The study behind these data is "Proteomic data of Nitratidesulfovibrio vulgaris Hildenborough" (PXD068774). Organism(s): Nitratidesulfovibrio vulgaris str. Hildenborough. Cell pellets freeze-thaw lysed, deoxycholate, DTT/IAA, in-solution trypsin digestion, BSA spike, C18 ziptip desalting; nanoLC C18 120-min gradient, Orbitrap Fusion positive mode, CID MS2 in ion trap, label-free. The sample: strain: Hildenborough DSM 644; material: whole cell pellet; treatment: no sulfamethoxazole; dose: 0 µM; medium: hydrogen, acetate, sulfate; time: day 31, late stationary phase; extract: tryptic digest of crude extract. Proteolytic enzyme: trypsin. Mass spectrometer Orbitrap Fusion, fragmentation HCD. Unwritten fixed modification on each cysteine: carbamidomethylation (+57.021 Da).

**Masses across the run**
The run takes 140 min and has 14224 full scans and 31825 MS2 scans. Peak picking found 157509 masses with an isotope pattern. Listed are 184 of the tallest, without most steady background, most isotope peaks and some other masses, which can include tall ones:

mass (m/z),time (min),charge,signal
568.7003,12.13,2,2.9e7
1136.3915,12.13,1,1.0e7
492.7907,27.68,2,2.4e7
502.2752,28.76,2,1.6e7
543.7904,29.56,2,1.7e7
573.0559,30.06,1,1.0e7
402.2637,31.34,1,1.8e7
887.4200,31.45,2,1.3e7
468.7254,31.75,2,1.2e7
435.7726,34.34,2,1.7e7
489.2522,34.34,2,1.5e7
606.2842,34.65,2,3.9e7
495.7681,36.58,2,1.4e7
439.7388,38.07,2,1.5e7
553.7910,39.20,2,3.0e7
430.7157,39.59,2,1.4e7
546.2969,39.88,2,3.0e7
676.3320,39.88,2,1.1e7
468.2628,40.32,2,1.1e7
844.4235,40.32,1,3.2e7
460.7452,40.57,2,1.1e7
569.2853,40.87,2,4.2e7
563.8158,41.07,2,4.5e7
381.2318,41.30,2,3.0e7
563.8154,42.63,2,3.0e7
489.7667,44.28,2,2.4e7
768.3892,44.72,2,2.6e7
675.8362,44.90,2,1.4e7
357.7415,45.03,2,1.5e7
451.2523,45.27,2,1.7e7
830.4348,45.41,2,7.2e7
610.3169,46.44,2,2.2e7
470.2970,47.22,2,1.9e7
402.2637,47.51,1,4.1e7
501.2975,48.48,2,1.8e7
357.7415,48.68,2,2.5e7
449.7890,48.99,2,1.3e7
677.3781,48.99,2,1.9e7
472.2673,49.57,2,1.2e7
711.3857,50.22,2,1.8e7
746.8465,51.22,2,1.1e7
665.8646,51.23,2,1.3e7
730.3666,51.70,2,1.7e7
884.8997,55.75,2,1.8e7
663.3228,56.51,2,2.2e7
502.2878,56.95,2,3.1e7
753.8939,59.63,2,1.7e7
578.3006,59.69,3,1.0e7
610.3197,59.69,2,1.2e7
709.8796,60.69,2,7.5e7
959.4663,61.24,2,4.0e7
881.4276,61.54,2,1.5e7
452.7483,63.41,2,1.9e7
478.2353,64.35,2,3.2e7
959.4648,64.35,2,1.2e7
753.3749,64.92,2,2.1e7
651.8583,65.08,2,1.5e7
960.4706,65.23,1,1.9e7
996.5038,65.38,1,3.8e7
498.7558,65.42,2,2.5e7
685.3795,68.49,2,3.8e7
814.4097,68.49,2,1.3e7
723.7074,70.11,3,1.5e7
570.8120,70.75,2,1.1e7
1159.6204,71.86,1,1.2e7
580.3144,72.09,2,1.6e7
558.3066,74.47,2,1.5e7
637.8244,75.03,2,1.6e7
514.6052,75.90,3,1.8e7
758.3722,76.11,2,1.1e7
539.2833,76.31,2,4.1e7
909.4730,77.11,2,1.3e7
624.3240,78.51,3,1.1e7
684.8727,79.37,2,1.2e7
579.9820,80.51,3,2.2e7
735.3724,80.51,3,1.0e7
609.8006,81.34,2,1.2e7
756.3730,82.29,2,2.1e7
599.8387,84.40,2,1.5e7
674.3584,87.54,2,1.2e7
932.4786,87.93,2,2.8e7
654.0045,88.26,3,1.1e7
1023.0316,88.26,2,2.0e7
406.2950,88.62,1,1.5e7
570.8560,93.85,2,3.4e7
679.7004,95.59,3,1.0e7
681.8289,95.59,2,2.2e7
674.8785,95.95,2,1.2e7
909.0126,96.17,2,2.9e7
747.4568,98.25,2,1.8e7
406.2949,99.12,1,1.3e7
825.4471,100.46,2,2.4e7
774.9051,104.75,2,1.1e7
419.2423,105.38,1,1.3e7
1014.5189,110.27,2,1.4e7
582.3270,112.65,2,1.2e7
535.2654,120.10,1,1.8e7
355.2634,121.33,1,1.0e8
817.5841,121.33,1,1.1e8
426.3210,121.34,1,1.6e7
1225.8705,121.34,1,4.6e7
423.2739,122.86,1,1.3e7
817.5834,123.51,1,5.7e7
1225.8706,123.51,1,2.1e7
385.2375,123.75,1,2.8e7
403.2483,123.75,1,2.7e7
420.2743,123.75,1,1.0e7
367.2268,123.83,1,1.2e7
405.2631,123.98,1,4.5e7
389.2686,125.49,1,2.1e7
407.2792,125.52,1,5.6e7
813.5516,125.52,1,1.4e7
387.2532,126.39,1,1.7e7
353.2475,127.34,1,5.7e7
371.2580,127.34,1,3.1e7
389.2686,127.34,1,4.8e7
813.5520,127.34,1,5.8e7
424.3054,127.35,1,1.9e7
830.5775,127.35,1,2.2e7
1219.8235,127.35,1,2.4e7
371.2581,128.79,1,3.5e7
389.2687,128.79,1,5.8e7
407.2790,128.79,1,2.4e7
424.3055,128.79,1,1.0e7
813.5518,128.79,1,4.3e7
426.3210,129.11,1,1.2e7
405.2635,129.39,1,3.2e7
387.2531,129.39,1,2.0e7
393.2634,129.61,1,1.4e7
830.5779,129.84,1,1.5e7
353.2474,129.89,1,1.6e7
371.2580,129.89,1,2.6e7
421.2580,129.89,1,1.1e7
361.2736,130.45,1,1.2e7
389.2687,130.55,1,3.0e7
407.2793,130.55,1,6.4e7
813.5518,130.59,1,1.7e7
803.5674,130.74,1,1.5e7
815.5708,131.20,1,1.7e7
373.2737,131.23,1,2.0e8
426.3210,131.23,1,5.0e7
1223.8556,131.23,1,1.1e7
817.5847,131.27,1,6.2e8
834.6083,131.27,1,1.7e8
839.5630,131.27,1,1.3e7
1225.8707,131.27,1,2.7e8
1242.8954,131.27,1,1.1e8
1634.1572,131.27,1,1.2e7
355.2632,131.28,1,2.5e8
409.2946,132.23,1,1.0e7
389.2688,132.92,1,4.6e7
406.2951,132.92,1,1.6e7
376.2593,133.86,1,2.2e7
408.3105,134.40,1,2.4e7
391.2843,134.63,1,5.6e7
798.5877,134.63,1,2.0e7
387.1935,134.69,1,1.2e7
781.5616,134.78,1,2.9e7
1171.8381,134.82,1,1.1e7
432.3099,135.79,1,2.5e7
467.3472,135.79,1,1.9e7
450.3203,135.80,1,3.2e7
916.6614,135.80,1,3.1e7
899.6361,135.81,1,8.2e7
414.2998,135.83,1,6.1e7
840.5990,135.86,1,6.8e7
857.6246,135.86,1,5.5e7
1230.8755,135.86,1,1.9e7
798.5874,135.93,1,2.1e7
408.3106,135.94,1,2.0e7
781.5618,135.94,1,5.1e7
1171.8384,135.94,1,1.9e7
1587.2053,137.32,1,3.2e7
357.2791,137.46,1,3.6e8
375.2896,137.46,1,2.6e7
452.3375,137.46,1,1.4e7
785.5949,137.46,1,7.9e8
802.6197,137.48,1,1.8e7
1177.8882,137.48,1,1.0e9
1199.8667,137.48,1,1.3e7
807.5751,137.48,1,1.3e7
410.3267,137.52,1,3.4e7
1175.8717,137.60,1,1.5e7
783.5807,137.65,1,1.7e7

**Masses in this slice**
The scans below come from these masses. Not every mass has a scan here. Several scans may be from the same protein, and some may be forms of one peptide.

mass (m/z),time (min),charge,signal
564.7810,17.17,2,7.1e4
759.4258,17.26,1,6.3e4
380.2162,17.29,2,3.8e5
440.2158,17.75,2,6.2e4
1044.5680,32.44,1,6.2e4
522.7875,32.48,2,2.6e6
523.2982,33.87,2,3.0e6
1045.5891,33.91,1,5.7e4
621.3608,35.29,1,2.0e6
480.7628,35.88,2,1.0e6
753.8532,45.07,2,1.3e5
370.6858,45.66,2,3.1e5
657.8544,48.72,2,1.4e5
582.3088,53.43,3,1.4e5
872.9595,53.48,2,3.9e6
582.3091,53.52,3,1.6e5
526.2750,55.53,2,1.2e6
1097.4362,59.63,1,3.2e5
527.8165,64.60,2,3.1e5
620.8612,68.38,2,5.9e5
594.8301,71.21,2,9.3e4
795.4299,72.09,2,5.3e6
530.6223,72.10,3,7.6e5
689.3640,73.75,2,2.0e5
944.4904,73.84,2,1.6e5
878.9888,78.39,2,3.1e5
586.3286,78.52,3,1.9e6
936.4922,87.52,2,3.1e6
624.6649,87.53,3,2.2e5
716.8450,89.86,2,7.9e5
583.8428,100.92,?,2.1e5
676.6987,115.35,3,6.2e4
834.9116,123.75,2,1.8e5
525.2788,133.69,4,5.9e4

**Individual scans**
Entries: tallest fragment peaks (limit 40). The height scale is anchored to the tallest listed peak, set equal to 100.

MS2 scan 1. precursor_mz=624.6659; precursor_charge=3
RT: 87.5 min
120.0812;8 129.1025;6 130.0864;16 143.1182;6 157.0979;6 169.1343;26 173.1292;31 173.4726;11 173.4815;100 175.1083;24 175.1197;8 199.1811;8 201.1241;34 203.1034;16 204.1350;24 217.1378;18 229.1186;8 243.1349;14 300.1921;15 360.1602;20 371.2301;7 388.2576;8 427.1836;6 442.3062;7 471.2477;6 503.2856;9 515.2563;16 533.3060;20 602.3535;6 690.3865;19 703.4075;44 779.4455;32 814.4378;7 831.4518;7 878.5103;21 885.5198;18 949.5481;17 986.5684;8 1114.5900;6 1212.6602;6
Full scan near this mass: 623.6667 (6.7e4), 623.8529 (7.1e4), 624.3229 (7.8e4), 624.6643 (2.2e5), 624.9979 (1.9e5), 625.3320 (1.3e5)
Ion assignments:
204.1350: y2 +GK
388.2576: y4 +AL
503.2856: y5 +D
602.3535: y6 +V
703.4075: y7 +T
814.4378: y15++
360.1602: b3 +LMD
129.1025: y1-H2O
130.0864: y1-NH3
300.1921: y3-NH3
371.2301: y4-NH3
217.1378: a2
471.2477: internal-DILE
Possible sequences:
1. LMDILEPTQQTVDALGK (prob. 99%)
Protein: Small ribosomal subunit protein uS10 (rpsJ, Q72CI1)

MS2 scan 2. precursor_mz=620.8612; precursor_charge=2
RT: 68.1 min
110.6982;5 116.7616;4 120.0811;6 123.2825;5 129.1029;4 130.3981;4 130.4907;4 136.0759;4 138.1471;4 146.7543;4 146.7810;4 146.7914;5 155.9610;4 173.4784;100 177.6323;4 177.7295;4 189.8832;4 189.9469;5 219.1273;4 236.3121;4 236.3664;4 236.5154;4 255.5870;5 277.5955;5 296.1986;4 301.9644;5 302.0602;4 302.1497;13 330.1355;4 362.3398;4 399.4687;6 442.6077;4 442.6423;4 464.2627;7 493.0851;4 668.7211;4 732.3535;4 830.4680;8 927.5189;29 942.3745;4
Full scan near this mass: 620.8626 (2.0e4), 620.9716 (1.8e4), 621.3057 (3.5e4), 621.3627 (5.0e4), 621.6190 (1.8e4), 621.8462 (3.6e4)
Ion assignments:
830.4680: y8
927.5189: y9 +P
464.2627: y9++
129.1029: y1-H2O
296.1986: b3-H2O
Possible sequences:
1. LSLPAGVDVEIK (prob. 60%)
Protein: Small ribosomal subunit protein uS10 (rpsJ, Q72CI1), if the peptide is right

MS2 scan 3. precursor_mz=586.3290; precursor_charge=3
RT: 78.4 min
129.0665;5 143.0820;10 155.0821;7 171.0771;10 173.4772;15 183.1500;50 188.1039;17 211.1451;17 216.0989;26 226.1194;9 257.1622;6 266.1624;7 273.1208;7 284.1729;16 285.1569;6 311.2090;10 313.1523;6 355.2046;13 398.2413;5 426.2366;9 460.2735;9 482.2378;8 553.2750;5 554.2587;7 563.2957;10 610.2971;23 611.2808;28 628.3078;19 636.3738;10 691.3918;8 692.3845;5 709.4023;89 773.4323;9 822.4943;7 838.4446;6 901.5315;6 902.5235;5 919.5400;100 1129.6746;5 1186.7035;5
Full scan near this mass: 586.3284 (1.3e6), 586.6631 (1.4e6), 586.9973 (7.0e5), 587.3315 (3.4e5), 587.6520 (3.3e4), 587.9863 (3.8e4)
Ion assignments:
284.1729: y2 +HK
709.4023: y6
355.2046: y6++
822.4943: y7 +L
919.5400: y8 +P
460.2735: y8++
1129.6746: y10 +PI
1186.7035: y11 +G
216.0989: b2 +NT
273.1208: b3 +G
628.3078: b8
838.4446: b10 +PI
266.1624: y2-H2O
691.3918: y6-H2O
901.5315: y8-H2O
482.2378: b6-H2O
553.2750: b7-H2O
554.2587: b7-NH3
610.2971: b8-H2O
611.2808: b8-NH3
188.1039: a2
129.0665: internal-GA
155.0821: internal-GP
183.1500: internal-PI-CO
211.1451: internal-PI
226.1194: internal-AGP
285.1569: internal-GAGV
313.1523: internal-PTN
426.2366: internal-LPTN
563.2957: internal-PTNIH
636.3738: internal-PLPTNI
Possible sequences:
1. NTGAGVAGPIPLPTNIHK (prob. 90%)
Protein: Small ribosomal subunit protein uS10 (rpsJ, Q72CI1)

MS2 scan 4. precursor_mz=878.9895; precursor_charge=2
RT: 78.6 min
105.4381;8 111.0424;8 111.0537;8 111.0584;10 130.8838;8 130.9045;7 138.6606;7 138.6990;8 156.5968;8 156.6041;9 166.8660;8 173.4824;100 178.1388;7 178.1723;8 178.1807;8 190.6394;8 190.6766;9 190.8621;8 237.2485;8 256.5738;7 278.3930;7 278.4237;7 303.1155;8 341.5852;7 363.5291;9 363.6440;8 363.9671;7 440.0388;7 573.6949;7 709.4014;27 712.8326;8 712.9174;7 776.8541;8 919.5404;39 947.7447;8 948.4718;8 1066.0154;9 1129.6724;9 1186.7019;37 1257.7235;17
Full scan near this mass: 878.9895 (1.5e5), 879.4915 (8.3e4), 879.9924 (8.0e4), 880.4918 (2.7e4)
Same neutral mass as scan 3, in a different charge state and at about the same time. Recurring here: that scan's y6, y8, y10 and y11.
Ion assignments:
709.4014: y6
919.5404: y8 +PL
1129.6724: y10 +PI
1186.7019: y11 +G
1257.7235: y12 +A
Possible sequences:
1. NTGAGVAGPIPLPTNIHK (prob. 90%)
Protein: Small ribosomal subunit protein uS10 (rpsJ, Q72CI1)

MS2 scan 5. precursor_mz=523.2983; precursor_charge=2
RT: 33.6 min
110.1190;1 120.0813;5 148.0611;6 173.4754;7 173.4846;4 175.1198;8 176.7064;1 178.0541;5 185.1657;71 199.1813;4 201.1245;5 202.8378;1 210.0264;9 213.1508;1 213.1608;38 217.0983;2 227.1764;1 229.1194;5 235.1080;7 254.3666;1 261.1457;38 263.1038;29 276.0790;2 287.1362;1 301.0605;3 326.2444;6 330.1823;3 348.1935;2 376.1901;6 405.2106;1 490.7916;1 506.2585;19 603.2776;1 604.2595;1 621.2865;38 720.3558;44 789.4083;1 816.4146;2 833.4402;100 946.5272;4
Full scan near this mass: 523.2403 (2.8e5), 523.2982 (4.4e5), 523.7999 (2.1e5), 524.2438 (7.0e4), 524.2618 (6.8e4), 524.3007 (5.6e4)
Ion assignments:
175.1198: y1 +R
405.2106: y3 +TE
506.2585: y4 +T
621.2865: y5 +D
720.3558: y6 +V
833.4402: y7 +L
946.5272: y8 +I
213.1608: b2 +VI
326.2444: b3 +L
287.1362: y2-NH3
603.2776: y5-H2O
604.2595: y5-NH3
816.4146: y7-NH3
185.1657: a2
199.1813: internal-IL-CO
227.1764: internal-IL
Possible sequences:
1. VILVDTTER (prob. 99%)
Protein: inorganic diphosphatase (ppaC, Q72BJ9)

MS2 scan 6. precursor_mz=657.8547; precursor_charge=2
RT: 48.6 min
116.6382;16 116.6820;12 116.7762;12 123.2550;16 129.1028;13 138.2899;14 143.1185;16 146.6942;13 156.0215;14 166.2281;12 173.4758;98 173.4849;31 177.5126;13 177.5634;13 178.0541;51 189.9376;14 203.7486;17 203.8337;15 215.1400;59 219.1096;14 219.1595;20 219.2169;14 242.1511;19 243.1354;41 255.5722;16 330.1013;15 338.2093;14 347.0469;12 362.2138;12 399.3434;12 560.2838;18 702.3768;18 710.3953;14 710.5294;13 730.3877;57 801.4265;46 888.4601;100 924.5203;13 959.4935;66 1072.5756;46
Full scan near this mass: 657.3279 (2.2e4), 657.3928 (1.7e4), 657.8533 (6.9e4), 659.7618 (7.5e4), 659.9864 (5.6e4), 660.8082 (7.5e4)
Ion assignments:
560.2838: y5
730.3877: y7 +GL
801.4265: y8 +A
888.4601: y9 +S
959.4935: y10 +A
1072.5756: y11 +L
243.1354: b2 +EI
338.2093: b3-H2O
215.1400: a2
242.1511: internal-AGL
Possible sequences:
1. EILASAGLAEGQR (prob. 99%)
Protein: Heptosyltransferase family protein (DVU_0998, Q72DD1)

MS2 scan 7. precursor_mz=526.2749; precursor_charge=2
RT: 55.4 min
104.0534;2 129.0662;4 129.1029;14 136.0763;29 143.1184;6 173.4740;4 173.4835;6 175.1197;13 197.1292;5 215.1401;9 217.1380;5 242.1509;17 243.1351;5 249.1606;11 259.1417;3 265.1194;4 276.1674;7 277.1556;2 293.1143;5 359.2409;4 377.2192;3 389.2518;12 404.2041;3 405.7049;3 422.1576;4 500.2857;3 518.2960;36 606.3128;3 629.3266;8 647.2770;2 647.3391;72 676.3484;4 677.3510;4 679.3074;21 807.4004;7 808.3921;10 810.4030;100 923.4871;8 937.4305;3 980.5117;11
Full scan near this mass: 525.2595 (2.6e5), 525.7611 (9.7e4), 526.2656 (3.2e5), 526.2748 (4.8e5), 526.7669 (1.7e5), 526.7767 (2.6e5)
Ion assignments:
175.1197: y1 +R
276.1674: y2 +T
389.2518: y3 +I
518.2960: y4 +E
647.3391: y5 +E
810.4030: y6 +Y
405.7049: y6++
923.4871: y7 +L
980.5117: y8 +G
129.0662: b2 +AG
242.1509: b3 +L
259.1417: y2-NH3
500.2857: y4-H2O
629.3266: y5-H2O
197.1292: internal-IT-H2O
215.1401: internal-IT
243.1351: internal-EI
249.1606: internal-LY-CO
265.1194: internal-YE-CO
277.1556: internal-LY
293.1143: internal-YE
422.1576: internal-YEE
136.0763: immonium Y
Possible sequences:
1. AGLYEEITR (prob. 99%)
Protein: inorganic diphosphatase (ppaC, Q72BJ9)

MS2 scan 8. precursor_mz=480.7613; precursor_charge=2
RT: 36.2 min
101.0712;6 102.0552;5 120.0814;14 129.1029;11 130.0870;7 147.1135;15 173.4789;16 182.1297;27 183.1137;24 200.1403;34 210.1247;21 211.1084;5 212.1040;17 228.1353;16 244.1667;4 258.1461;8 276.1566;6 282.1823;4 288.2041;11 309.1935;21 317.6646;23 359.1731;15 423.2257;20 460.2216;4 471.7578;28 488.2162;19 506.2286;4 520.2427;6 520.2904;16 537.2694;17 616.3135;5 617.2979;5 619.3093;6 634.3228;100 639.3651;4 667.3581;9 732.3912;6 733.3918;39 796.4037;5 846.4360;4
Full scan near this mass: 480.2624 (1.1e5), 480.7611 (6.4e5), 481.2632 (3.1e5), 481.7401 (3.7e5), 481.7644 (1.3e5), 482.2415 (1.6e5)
Ion assignments:
147.1135: y1 +K
276.1566: y2 +E
423.2257: y3 +F
537.2694: y4 +N
634.3228: y5 +P
317.6646: y5++
733.3918: y6 +V
228.1353: b2 +QV
129.1029: y1-H2O
130.0870: y1-NH3
258.1461: y2-H2O
520.2427: y4-NH3
616.3135: y5-H2O
617.2979: y5-NH3
210.1247: b2-H2O
211.1084: b2-NH3
309.1935: b3-H2O
520.2904: b5-H2O
667.3581: b6-H2O
796.4037: b7-H2O
101.0712: a1
200.1403: a2
471.7578: prec-H2O++
212.1040: internal-PN
359.1731: internal-PNF
488.2162: internal-PNFE
102.0552: immonium E
120.0814: immonium F
Possible sequences:
1. QVVPNFEK (prob. 99%)
Protein: inorganic diphosphatase (ppaC, Q72BJ9)

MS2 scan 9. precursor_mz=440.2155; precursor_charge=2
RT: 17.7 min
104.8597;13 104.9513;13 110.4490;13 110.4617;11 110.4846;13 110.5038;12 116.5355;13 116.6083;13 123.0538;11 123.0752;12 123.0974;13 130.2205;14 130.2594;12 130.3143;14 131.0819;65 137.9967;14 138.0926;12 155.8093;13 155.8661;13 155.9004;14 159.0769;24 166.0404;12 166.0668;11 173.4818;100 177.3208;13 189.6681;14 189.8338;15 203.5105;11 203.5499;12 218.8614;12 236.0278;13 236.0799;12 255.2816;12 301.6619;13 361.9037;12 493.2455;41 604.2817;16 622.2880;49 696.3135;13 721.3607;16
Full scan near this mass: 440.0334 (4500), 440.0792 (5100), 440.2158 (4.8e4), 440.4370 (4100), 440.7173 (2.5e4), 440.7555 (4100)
Ion assignments:
493.2455: y5
622.2880: y6 +E
721.3607: y7 +V
159.0769: b2 +SA
604.2817: y6-H2O
131.0819: a2
Possible sequences:
1. SAVEGASMK (prob. 90%)
Protein: inorganic diphosphatase (ppaC, Q72BJ9)

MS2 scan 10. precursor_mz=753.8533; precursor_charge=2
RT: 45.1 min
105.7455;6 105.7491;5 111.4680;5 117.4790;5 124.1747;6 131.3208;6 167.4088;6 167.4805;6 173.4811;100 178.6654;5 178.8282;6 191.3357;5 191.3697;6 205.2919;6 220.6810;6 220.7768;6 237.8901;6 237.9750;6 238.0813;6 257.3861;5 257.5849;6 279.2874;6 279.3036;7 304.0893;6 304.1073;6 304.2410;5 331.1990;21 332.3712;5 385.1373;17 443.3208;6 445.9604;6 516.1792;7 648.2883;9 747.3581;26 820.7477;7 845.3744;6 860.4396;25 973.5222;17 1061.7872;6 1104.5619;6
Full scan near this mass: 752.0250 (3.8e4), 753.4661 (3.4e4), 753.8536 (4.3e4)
Ion assignments:
331.1990: y3 +PSK
648.2883: y6 +SDD
747.3581: y7 +V
860.4396: y8 +I
973.5222: y9 +L
1104.5619: y10 +M
385.1373: b4-H2O
516.1792: b5-H2O
Possible sequences:
1. EGSEMLIVSDDPSK (prob. 90%)
Protein: inorganic diphosphatase (ppaC, Q72BJ9)

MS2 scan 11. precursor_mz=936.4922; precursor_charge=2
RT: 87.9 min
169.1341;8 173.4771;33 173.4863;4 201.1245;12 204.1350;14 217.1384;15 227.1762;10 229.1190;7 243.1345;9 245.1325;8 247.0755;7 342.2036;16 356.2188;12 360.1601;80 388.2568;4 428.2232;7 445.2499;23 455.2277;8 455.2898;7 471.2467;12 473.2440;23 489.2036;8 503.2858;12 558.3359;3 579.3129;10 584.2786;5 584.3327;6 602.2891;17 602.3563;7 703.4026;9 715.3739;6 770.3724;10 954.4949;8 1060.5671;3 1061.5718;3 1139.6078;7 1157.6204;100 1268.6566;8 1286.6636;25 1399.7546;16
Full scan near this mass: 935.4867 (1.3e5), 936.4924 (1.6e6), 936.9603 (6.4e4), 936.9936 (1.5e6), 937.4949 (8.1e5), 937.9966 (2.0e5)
Same neutral mass as scan 1, in a different charge state and at about the same time. Shared peaks include that scan's b3, y2, y4, y5, y6 and y7.
Ion assignments:
204.1350: y2 +GK
388.2568: y4 +AL
503.2858: y5 +D
602.3563: y6 +V
703.4026: y7 +T
1060.5671: y10 +TQQ
1157.6204: y11 +P
579.3129: y11++
1286.6636: y12 +E
1399.7546: y13 +L
245.1325: b2 +LM
360.1601: b3 +D
473.2440: b4 +I
715.3739: b6 +LE
1139.6078: y11-H2O
1268.6566: y12-H2O
217.1384: a2
445.2499: a4
201.1245: internal-TV
227.1762: internal-IL
229.1190: internal-DI
243.1345: internal-LE
247.0755: internal-MD
342.2036: internal-DIL
356.2188: internal-ILE
455.2277: internal-PTQQ
471.2467: internal-DILE
1061.5718: y10 M+1
Possible sequences:
1. LMDILEPTQQTVDALGK (prob. 99%)
Protein: Small ribosomal subunit protein uS10 (rpsJ, Q72CI1)

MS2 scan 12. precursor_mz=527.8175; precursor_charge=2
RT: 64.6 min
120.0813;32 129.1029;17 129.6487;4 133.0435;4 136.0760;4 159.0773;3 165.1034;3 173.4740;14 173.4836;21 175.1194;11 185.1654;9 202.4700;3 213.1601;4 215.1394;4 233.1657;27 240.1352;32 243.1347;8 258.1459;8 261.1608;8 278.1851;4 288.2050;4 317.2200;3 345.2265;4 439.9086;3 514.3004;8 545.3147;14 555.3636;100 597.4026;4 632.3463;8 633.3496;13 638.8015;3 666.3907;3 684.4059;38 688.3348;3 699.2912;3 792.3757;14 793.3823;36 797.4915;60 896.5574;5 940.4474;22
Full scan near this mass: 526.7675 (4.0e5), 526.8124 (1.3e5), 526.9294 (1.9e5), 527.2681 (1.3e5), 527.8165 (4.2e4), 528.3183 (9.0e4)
Ion assignments:
175.1194: y1 +R
288.2050: y2 +I
345.2265: y3 +G
555.3636: y5 +PL
278.1851: y5++
684.4059: y6 +E
797.4915: y7 +L
896.5574: y8 +V
159.0773: b2 +AS
258.1459: b3 +V
666.3907: y6-H2O
240.1352: b3-H2O
185.1654: internal-VL-CO
213.1601: internal-VL
215.1394: internal-LE-CO
243.1347: internal-LE
Possible sequences:
1. ASVLEPLGIR (prob. 99%)
Protein: Heptosyltransferase family protein (DVU_0998, Q72DD1)
Likely also present: IFCSPMGLK [z=2] - b2 261.1608, y3 317.2200, y5 545.3147, y6 632.3463, y7 792.3757

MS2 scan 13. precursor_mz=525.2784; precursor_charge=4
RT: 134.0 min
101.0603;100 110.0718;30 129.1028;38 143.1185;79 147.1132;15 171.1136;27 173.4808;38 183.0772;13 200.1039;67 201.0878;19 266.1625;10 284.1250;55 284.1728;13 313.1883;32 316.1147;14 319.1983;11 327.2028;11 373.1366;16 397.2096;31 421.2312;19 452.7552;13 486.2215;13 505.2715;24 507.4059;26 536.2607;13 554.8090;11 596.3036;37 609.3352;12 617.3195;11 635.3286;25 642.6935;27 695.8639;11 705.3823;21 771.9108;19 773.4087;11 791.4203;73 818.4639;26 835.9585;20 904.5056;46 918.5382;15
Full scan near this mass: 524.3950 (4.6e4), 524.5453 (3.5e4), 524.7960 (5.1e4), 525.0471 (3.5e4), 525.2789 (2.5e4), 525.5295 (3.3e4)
Ion assignments:
147.1132: y1 +K
284.1728: y2 +H
421.2312: y3 +H
536.2607: y4 +D
635.3286: y5 +V
791.4203: y7 +GV
904.5056: y8 +L
452.7552: y8++
609.3352: y11++ +AEI
200.1039: b2 +AQ
313.1883: b3 +L
596.3036: b6 +PAD
129.1028: y1-H2O
266.1625: y2-H2O
617.3195: y5-H2O
773.4087: y7-H2O
183.0772: b2-NH3
284.1250: internal-PAD
316.1147: internal-DAE
373.1366: internal-GDAE
397.2096: internal-LPAD
110.0718: immonium H
Possible sequences:
1. AQLPADLGDAEILGVVDHHK (prob. 99%)
Protein: inorganic diphosphatase (ppaC, Q72BJ9)

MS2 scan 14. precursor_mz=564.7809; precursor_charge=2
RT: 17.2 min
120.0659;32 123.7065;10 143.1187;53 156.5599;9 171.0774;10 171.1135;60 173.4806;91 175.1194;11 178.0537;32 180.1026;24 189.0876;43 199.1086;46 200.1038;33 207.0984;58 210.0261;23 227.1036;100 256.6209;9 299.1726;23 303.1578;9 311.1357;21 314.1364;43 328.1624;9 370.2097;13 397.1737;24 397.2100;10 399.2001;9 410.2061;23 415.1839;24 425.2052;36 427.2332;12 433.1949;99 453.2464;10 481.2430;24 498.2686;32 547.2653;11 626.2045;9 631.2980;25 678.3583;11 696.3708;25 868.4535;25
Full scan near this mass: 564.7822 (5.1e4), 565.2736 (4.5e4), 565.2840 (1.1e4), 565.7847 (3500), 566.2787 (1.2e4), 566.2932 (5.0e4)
Ion assignments:
120.0659: y1 +T
207.0984: y2 +S
433.1949: y4 +PE
631.2980: y6 +PT
171.1135: b2 +AV
370.2097: b4 +AQ
427.2332: b5 +G
498.2686: b6 +A
696.3708: b8 +PT
189.0876: y2-H2O
415.1839: y4-H2O
410.2061: b5-NH3
481.2430: b6-NH3
678.3583: b8-H2O
143.1187: a2
199.1086: internal-PT
200.1038: internal-AQ
227.1036: internal-PE
299.1726: internal-VAQ
314.1364: internal-PES
328.1624: internal-AQGA
425.2052: internal-PTPE
Possible sequences:
1. AVAQGAPTPEST (prob. 99%)
Protein: inorganic diphosphatase (ppaC, Q72BJ9)

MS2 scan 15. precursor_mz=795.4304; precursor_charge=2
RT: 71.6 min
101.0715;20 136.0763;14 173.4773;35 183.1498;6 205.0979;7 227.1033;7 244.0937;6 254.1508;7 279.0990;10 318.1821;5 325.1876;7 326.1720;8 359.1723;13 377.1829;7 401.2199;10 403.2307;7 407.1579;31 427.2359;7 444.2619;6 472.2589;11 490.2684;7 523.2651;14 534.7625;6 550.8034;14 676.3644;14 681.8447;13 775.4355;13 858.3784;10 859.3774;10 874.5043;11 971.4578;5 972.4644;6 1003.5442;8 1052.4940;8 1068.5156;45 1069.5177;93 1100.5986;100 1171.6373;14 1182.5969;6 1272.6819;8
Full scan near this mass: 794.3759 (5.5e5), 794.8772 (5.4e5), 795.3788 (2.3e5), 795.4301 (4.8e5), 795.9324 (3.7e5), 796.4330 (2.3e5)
Ion assignments:
403.2307: y4
676.3644: y7 +SSV
775.4355: y8 +V
874.5043: y9 +V
1003.5442: y10 +E
1100.5986: y11 +P
550.8034: y11++
1171.6373: y12 +A
1272.6819: y13 +T
205.0979: b2 +FG
318.1821: b3 +L
490.2684: b5 +TA
401.2199: b4-H2O
472.2589: b5-H2O
326.1720: internal-PEV
101.0715: immonium Q
Possible sequences:
1. FGLTAPEVVSSVAGQK (prob. 99%)
Protein: inorganic diphosphatase (ppaC, Q72BJ9)

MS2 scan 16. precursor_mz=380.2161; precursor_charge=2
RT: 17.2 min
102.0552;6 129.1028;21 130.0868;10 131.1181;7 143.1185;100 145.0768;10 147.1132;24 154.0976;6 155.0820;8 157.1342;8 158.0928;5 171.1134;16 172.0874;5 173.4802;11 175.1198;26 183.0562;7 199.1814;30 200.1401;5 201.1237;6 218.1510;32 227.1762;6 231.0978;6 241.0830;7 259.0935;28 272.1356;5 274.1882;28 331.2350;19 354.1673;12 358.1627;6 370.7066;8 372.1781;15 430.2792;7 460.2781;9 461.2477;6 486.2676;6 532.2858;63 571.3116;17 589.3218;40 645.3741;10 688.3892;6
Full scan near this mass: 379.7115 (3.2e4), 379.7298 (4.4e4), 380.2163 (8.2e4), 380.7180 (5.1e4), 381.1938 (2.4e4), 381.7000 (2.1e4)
Ion assignments:
147.1132: y1 +K
218.1510: y2 +A
331.2350: y3 +L
460.2781: y4 +E
589.3218: y5 +E
688.3892: y6 +V
171.1134: b2 +AV
129.1028: y1-H2O
130.0868: y1-NH3
200.1401: y2-H2O
201.1237: y2-NH3
571.3116: y5-H2O
143.1185: a2
231.0978: internal-EE-CO
241.0830: internal-EE-H2O
259.0935: internal-EE
354.1673: internal-EEL-H2O
358.1627: internal-VEE
372.1781: internal-EEL
102.0552: immonium E
Possible sequences:
1. AVEELAK (prob. 98%)
Protein: inorganic diphosphatase (ppaC, Q72BJ9)

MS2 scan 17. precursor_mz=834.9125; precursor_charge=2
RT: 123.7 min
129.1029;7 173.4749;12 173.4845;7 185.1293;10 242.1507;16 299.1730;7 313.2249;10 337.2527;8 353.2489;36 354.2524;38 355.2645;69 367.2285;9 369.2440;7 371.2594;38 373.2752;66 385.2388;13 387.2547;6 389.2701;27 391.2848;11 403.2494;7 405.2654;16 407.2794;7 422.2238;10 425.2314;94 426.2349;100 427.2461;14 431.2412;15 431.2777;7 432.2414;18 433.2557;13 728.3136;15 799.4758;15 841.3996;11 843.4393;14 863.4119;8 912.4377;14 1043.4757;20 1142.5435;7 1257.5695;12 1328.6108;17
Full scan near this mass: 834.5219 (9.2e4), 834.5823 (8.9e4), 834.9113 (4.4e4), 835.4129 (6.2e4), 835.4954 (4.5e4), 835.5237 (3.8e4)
Ion assignments:
728.3136: y6
841.3996: y7 +L
912.4377: y8 +A
1043.4757: y9 +M
1142.5435: y10 +V
1257.5695: y11 +D
1328.6108: y12 +A
185.1293: b2 +IA
242.1507: b3 +G
129.1029: y1-H2O
Possible sequences:
1. IAGVADVMALGMDMFK (prob. 90%)
Protein: inorganic diphosphatase (ppaC, Q72BJ9)

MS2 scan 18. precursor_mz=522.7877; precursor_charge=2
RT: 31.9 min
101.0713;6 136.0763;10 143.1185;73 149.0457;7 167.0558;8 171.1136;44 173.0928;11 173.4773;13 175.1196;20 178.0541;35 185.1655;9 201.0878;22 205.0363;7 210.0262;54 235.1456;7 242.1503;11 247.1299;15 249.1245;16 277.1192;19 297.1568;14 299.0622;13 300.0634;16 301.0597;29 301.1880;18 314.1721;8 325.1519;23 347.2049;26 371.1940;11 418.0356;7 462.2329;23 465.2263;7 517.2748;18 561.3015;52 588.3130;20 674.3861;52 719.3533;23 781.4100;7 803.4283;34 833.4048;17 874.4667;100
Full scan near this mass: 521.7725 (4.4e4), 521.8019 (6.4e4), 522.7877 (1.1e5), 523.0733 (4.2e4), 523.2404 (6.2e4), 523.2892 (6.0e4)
Ion assignments:
175.1196: y1 +R
347.2049: y3 +TA
462.2329: y4 +D
561.3015: y5 +V
674.3861: y6 +I
803.4283: y7 +E
874.4667: y8 +A
171.1136: b2 +AV
242.1503: b3 +A
371.1940: b4 +E
781.4100: b8-H2O
143.1185: a2
173.0928: internal-TA
201.0878: internal-AE
314.1721: internal-AEI
Possible sequences:
1. AVAEIVDTAR (prob. 99%)
Protein: Small ribosomal subunit protein uS10 (rpsJ, Q72CI1)

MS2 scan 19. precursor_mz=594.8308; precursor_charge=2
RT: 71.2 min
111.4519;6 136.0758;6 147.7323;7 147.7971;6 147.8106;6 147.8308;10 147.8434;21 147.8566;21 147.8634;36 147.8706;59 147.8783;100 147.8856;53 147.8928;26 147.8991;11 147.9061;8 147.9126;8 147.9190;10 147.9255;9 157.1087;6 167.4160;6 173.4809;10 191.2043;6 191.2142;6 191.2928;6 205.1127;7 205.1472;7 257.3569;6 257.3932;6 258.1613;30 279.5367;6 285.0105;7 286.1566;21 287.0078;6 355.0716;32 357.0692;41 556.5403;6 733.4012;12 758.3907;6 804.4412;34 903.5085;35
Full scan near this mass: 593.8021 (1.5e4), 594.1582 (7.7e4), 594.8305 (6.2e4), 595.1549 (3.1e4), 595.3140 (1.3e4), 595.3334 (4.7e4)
Ion assignments:
733.4012: y7
804.4412: y8 +A
903.5085: y9 +V
286.1566: b2 +WV
157.1087: y1-H2O
258.1613: a2
Possible sequences:
1. WVVAFSGAPVR (prob. 90%)
Protein: Heptosyltransferase family protein (DVU_0998, Q72DD1)

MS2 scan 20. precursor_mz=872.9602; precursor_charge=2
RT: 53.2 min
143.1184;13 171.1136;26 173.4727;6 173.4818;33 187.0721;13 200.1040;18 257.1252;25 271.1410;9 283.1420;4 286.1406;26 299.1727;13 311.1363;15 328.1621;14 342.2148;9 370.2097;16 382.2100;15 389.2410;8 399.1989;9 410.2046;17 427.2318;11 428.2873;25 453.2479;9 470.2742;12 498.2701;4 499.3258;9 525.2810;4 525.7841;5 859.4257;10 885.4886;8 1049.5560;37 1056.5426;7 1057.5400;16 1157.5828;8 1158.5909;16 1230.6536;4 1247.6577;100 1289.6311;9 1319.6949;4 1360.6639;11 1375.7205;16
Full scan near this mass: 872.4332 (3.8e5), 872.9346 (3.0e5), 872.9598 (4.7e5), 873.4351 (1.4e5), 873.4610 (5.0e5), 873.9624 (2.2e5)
Compared with scan 14, this peptide measures about 616.36 Da heavier. Recurring here: that scan's b2, b4, b5 and b6. Shifted by that mass: that scan's y4 to 1049.5560 (y9 here), y6 to 1247.6577 (y11 here).
Ion assignments:
389.2410: y3 +LEK
1049.5560: y9
525.2810: y9++
1247.6577: y11 +PT
1375.7205: y13 +GA
171.1136: b2 +AV
370.2097: b4 +AQ
427.2318: b5 +G
498.2701: b6 +A
410.2046: b5-NH3
143.1184: a2
342.2148: a4
470.2742: a6
200.1040: internal-AQ
257.1252: internal-AQG
299.1727: internal-VAQ
328.1621: internal-AQGA
525.7841: y9++ M+1
Possible sequences:
1. AVAQGAPTPESTFVLEK (prob. 90%)
Protein: inorganic diphosphatase (ppaC, Q72BJ9)

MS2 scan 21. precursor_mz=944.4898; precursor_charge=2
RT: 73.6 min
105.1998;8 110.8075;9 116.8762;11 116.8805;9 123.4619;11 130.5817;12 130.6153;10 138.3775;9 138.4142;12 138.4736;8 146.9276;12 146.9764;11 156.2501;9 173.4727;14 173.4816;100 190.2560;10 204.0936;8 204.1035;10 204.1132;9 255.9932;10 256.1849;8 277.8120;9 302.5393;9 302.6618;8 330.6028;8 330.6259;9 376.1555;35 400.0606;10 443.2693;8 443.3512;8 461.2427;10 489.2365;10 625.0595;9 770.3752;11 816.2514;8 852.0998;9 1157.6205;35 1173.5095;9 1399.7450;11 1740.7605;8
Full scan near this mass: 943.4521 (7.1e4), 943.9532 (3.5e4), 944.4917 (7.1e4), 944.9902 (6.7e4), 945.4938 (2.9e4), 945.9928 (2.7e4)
Relative to scan 11, this peptide measures about 16.00 Da heavier. The peaks in common include scan 11's y11 and y13. Shifted by that mass: scan 11's b3 to 376.1555, b4 to 489.2365.
Ion assignments:
1157.6205: y11
1399.7450: y13 +LE
376.1555: b3 +LM[Oxidation]D
489.2365: b4 +I
461.2427: a4
Possible sequences:
1. LM[Oxidation]DILEPTQQTVDALGK (prob. 60%)
Protein: Small ribosomal subunit protein uS10 (rpsJ, Q72CI1), if the peptide is right

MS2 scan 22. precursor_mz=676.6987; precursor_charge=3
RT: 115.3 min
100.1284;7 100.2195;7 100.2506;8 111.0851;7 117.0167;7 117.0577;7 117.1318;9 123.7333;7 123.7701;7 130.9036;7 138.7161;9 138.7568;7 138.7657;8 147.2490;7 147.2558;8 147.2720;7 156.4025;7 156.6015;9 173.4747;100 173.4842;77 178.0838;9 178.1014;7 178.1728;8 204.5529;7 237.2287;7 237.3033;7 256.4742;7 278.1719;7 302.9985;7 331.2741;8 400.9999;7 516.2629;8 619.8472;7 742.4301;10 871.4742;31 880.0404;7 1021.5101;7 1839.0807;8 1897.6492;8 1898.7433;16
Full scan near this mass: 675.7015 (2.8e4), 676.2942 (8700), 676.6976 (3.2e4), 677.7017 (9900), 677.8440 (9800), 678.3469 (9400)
Ion assignments:
516.2629: b4
742.4301: b6 +IL
871.4742: b7 +E
Possible sequences:
1. RLMDILEPTQQTVDALGK (prob. 60%)
Protein: Small ribosomal subunit protein uS10 (rpsJ, Q72CI1), if the peptide is right

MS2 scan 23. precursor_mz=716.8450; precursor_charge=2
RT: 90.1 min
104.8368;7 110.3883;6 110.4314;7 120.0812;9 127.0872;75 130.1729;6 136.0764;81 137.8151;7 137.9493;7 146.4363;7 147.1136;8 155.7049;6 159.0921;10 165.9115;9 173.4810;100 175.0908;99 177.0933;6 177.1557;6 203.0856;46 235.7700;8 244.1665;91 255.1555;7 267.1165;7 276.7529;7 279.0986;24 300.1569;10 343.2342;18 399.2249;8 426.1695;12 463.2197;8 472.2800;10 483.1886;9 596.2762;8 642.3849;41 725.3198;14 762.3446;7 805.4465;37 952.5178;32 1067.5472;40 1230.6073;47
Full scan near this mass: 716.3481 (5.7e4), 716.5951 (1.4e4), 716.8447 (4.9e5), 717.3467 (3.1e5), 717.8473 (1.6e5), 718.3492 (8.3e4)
Ion assignments:
147.1136: y1 +K
244.1665: y2 +P
343.2342: y3 +V
472.2800: y4 +E
642.3849: y6 +GI
805.4465: y7 +Y
952.5178: y8 +F
1067.5472: y9 +D
1230.6073: y10 +Y
203.0856: b2 +AM
175.0908: a2
279.0986: internal-YD
300.1569: internal-GIE
399.2249: internal-GIEV
426.1695: internal-YDF
463.2197: internal-YGIE
483.1886: internal-DFYG
120.0812: immonium F
136.0764: immonium Y
Possible sequences:
1. AMYDFYGIEVPK (prob. 99%)
Protein: inorganic diphosphatase (ppaC, Q72BJ9)

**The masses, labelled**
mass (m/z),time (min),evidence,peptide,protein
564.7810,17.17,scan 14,AVAQGAPTPEST,ppaC
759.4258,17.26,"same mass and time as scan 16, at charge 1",AVEELAK,ppaC
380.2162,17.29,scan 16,AVEELAK,ppaC
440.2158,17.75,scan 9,SAVEGASMK,ppaC
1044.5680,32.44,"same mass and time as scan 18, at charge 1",AVAEIVDTAR,rpsJ
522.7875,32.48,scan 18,AVAEIVDTAR,rpsJ
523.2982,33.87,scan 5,VILVDTTER,ppaC
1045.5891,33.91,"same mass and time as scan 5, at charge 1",VILVDTTER,ppaC
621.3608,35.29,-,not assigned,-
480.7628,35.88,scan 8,QVVPNFEK,ppaC
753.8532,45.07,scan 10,EGSEMLIVSDDPSK,ppaC
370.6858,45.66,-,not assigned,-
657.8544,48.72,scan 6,EILASAGLAEGQR,Heptosyltransferase family protein (Q72DD1)
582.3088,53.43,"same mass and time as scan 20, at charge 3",AVAQGAPTPESTFVLEK,ppaC
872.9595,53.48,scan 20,AVAQGAPTPESTFVLEK,ppaC
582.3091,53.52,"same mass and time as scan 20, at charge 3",AVAQGAPTPESTFVLEK,ppaC
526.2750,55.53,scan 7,AGLYEEITR,ppaC
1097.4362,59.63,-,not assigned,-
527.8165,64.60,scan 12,ASVLEPLGIR,Heptosyltransferase family protein (Q72DD1)
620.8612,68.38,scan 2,LSLPAGVDVEIK (uncertain),"rpsJ, if the peptide is right"
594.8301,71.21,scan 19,WVVAFSGAPVR,Heptosyltransferase family protein (Q72DD1)
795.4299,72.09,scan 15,FGLTAPEVVSSVAGQK,ppaC
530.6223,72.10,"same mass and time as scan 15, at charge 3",FGLTAPEVVSSVAGQK,ppaC
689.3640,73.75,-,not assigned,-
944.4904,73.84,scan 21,LM[Oxidation]DILEPTQQTVDALGK (uncertain),"rpsJ, if the peptide is right"
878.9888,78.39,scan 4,NTGAGVAGPIPLPTNIHK,rpsJ
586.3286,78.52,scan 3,NTGAGVAGPIPLPTNIHK,rpsJ
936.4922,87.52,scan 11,LMDILEPTQQTVDALGK,rpsJ
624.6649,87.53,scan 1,LMDILEPTQQTVDALGK,rpsJ
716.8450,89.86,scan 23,AMYDFYGIEVPK,ppaC
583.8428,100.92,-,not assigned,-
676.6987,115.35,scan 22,RLMDILEPTQQTVDALGK (uncertain),"rpsJ, if the peptide is right"
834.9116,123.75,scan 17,IAGVADVMALGMDMFK,ppaC
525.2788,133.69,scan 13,AQLPADLGDAEILGVVDHHK,ppaC

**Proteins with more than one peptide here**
- Scans 1, 3, 4, 11 and 18: 3 peptides of Small ribosomal subunit protein uS10 (rpsJ, Q72CI1). These scans cover residues 24-51 and 76-92 of its 105 residues. Scans 2, 21 and 22 may belong here too.
- Scans 5, 7, 8, 9, 10, 13, 14, 15, 16, 17, 20 and 23: 12 peptides of inorganic diphosphatase (ppaC, Q72BJ9). These scans cover residues 35-96, 122-133, 162-184, 187-195, 230-238, 257-270 and 295-302 of its 306 residues.
- Scans 6, 12 and 19: 3 peptides of Heptosyltransferase family protein (DVU_0998, Q72DD1). These scans cover residues 105-115, 144-153 and 173-185 of its 351 residues.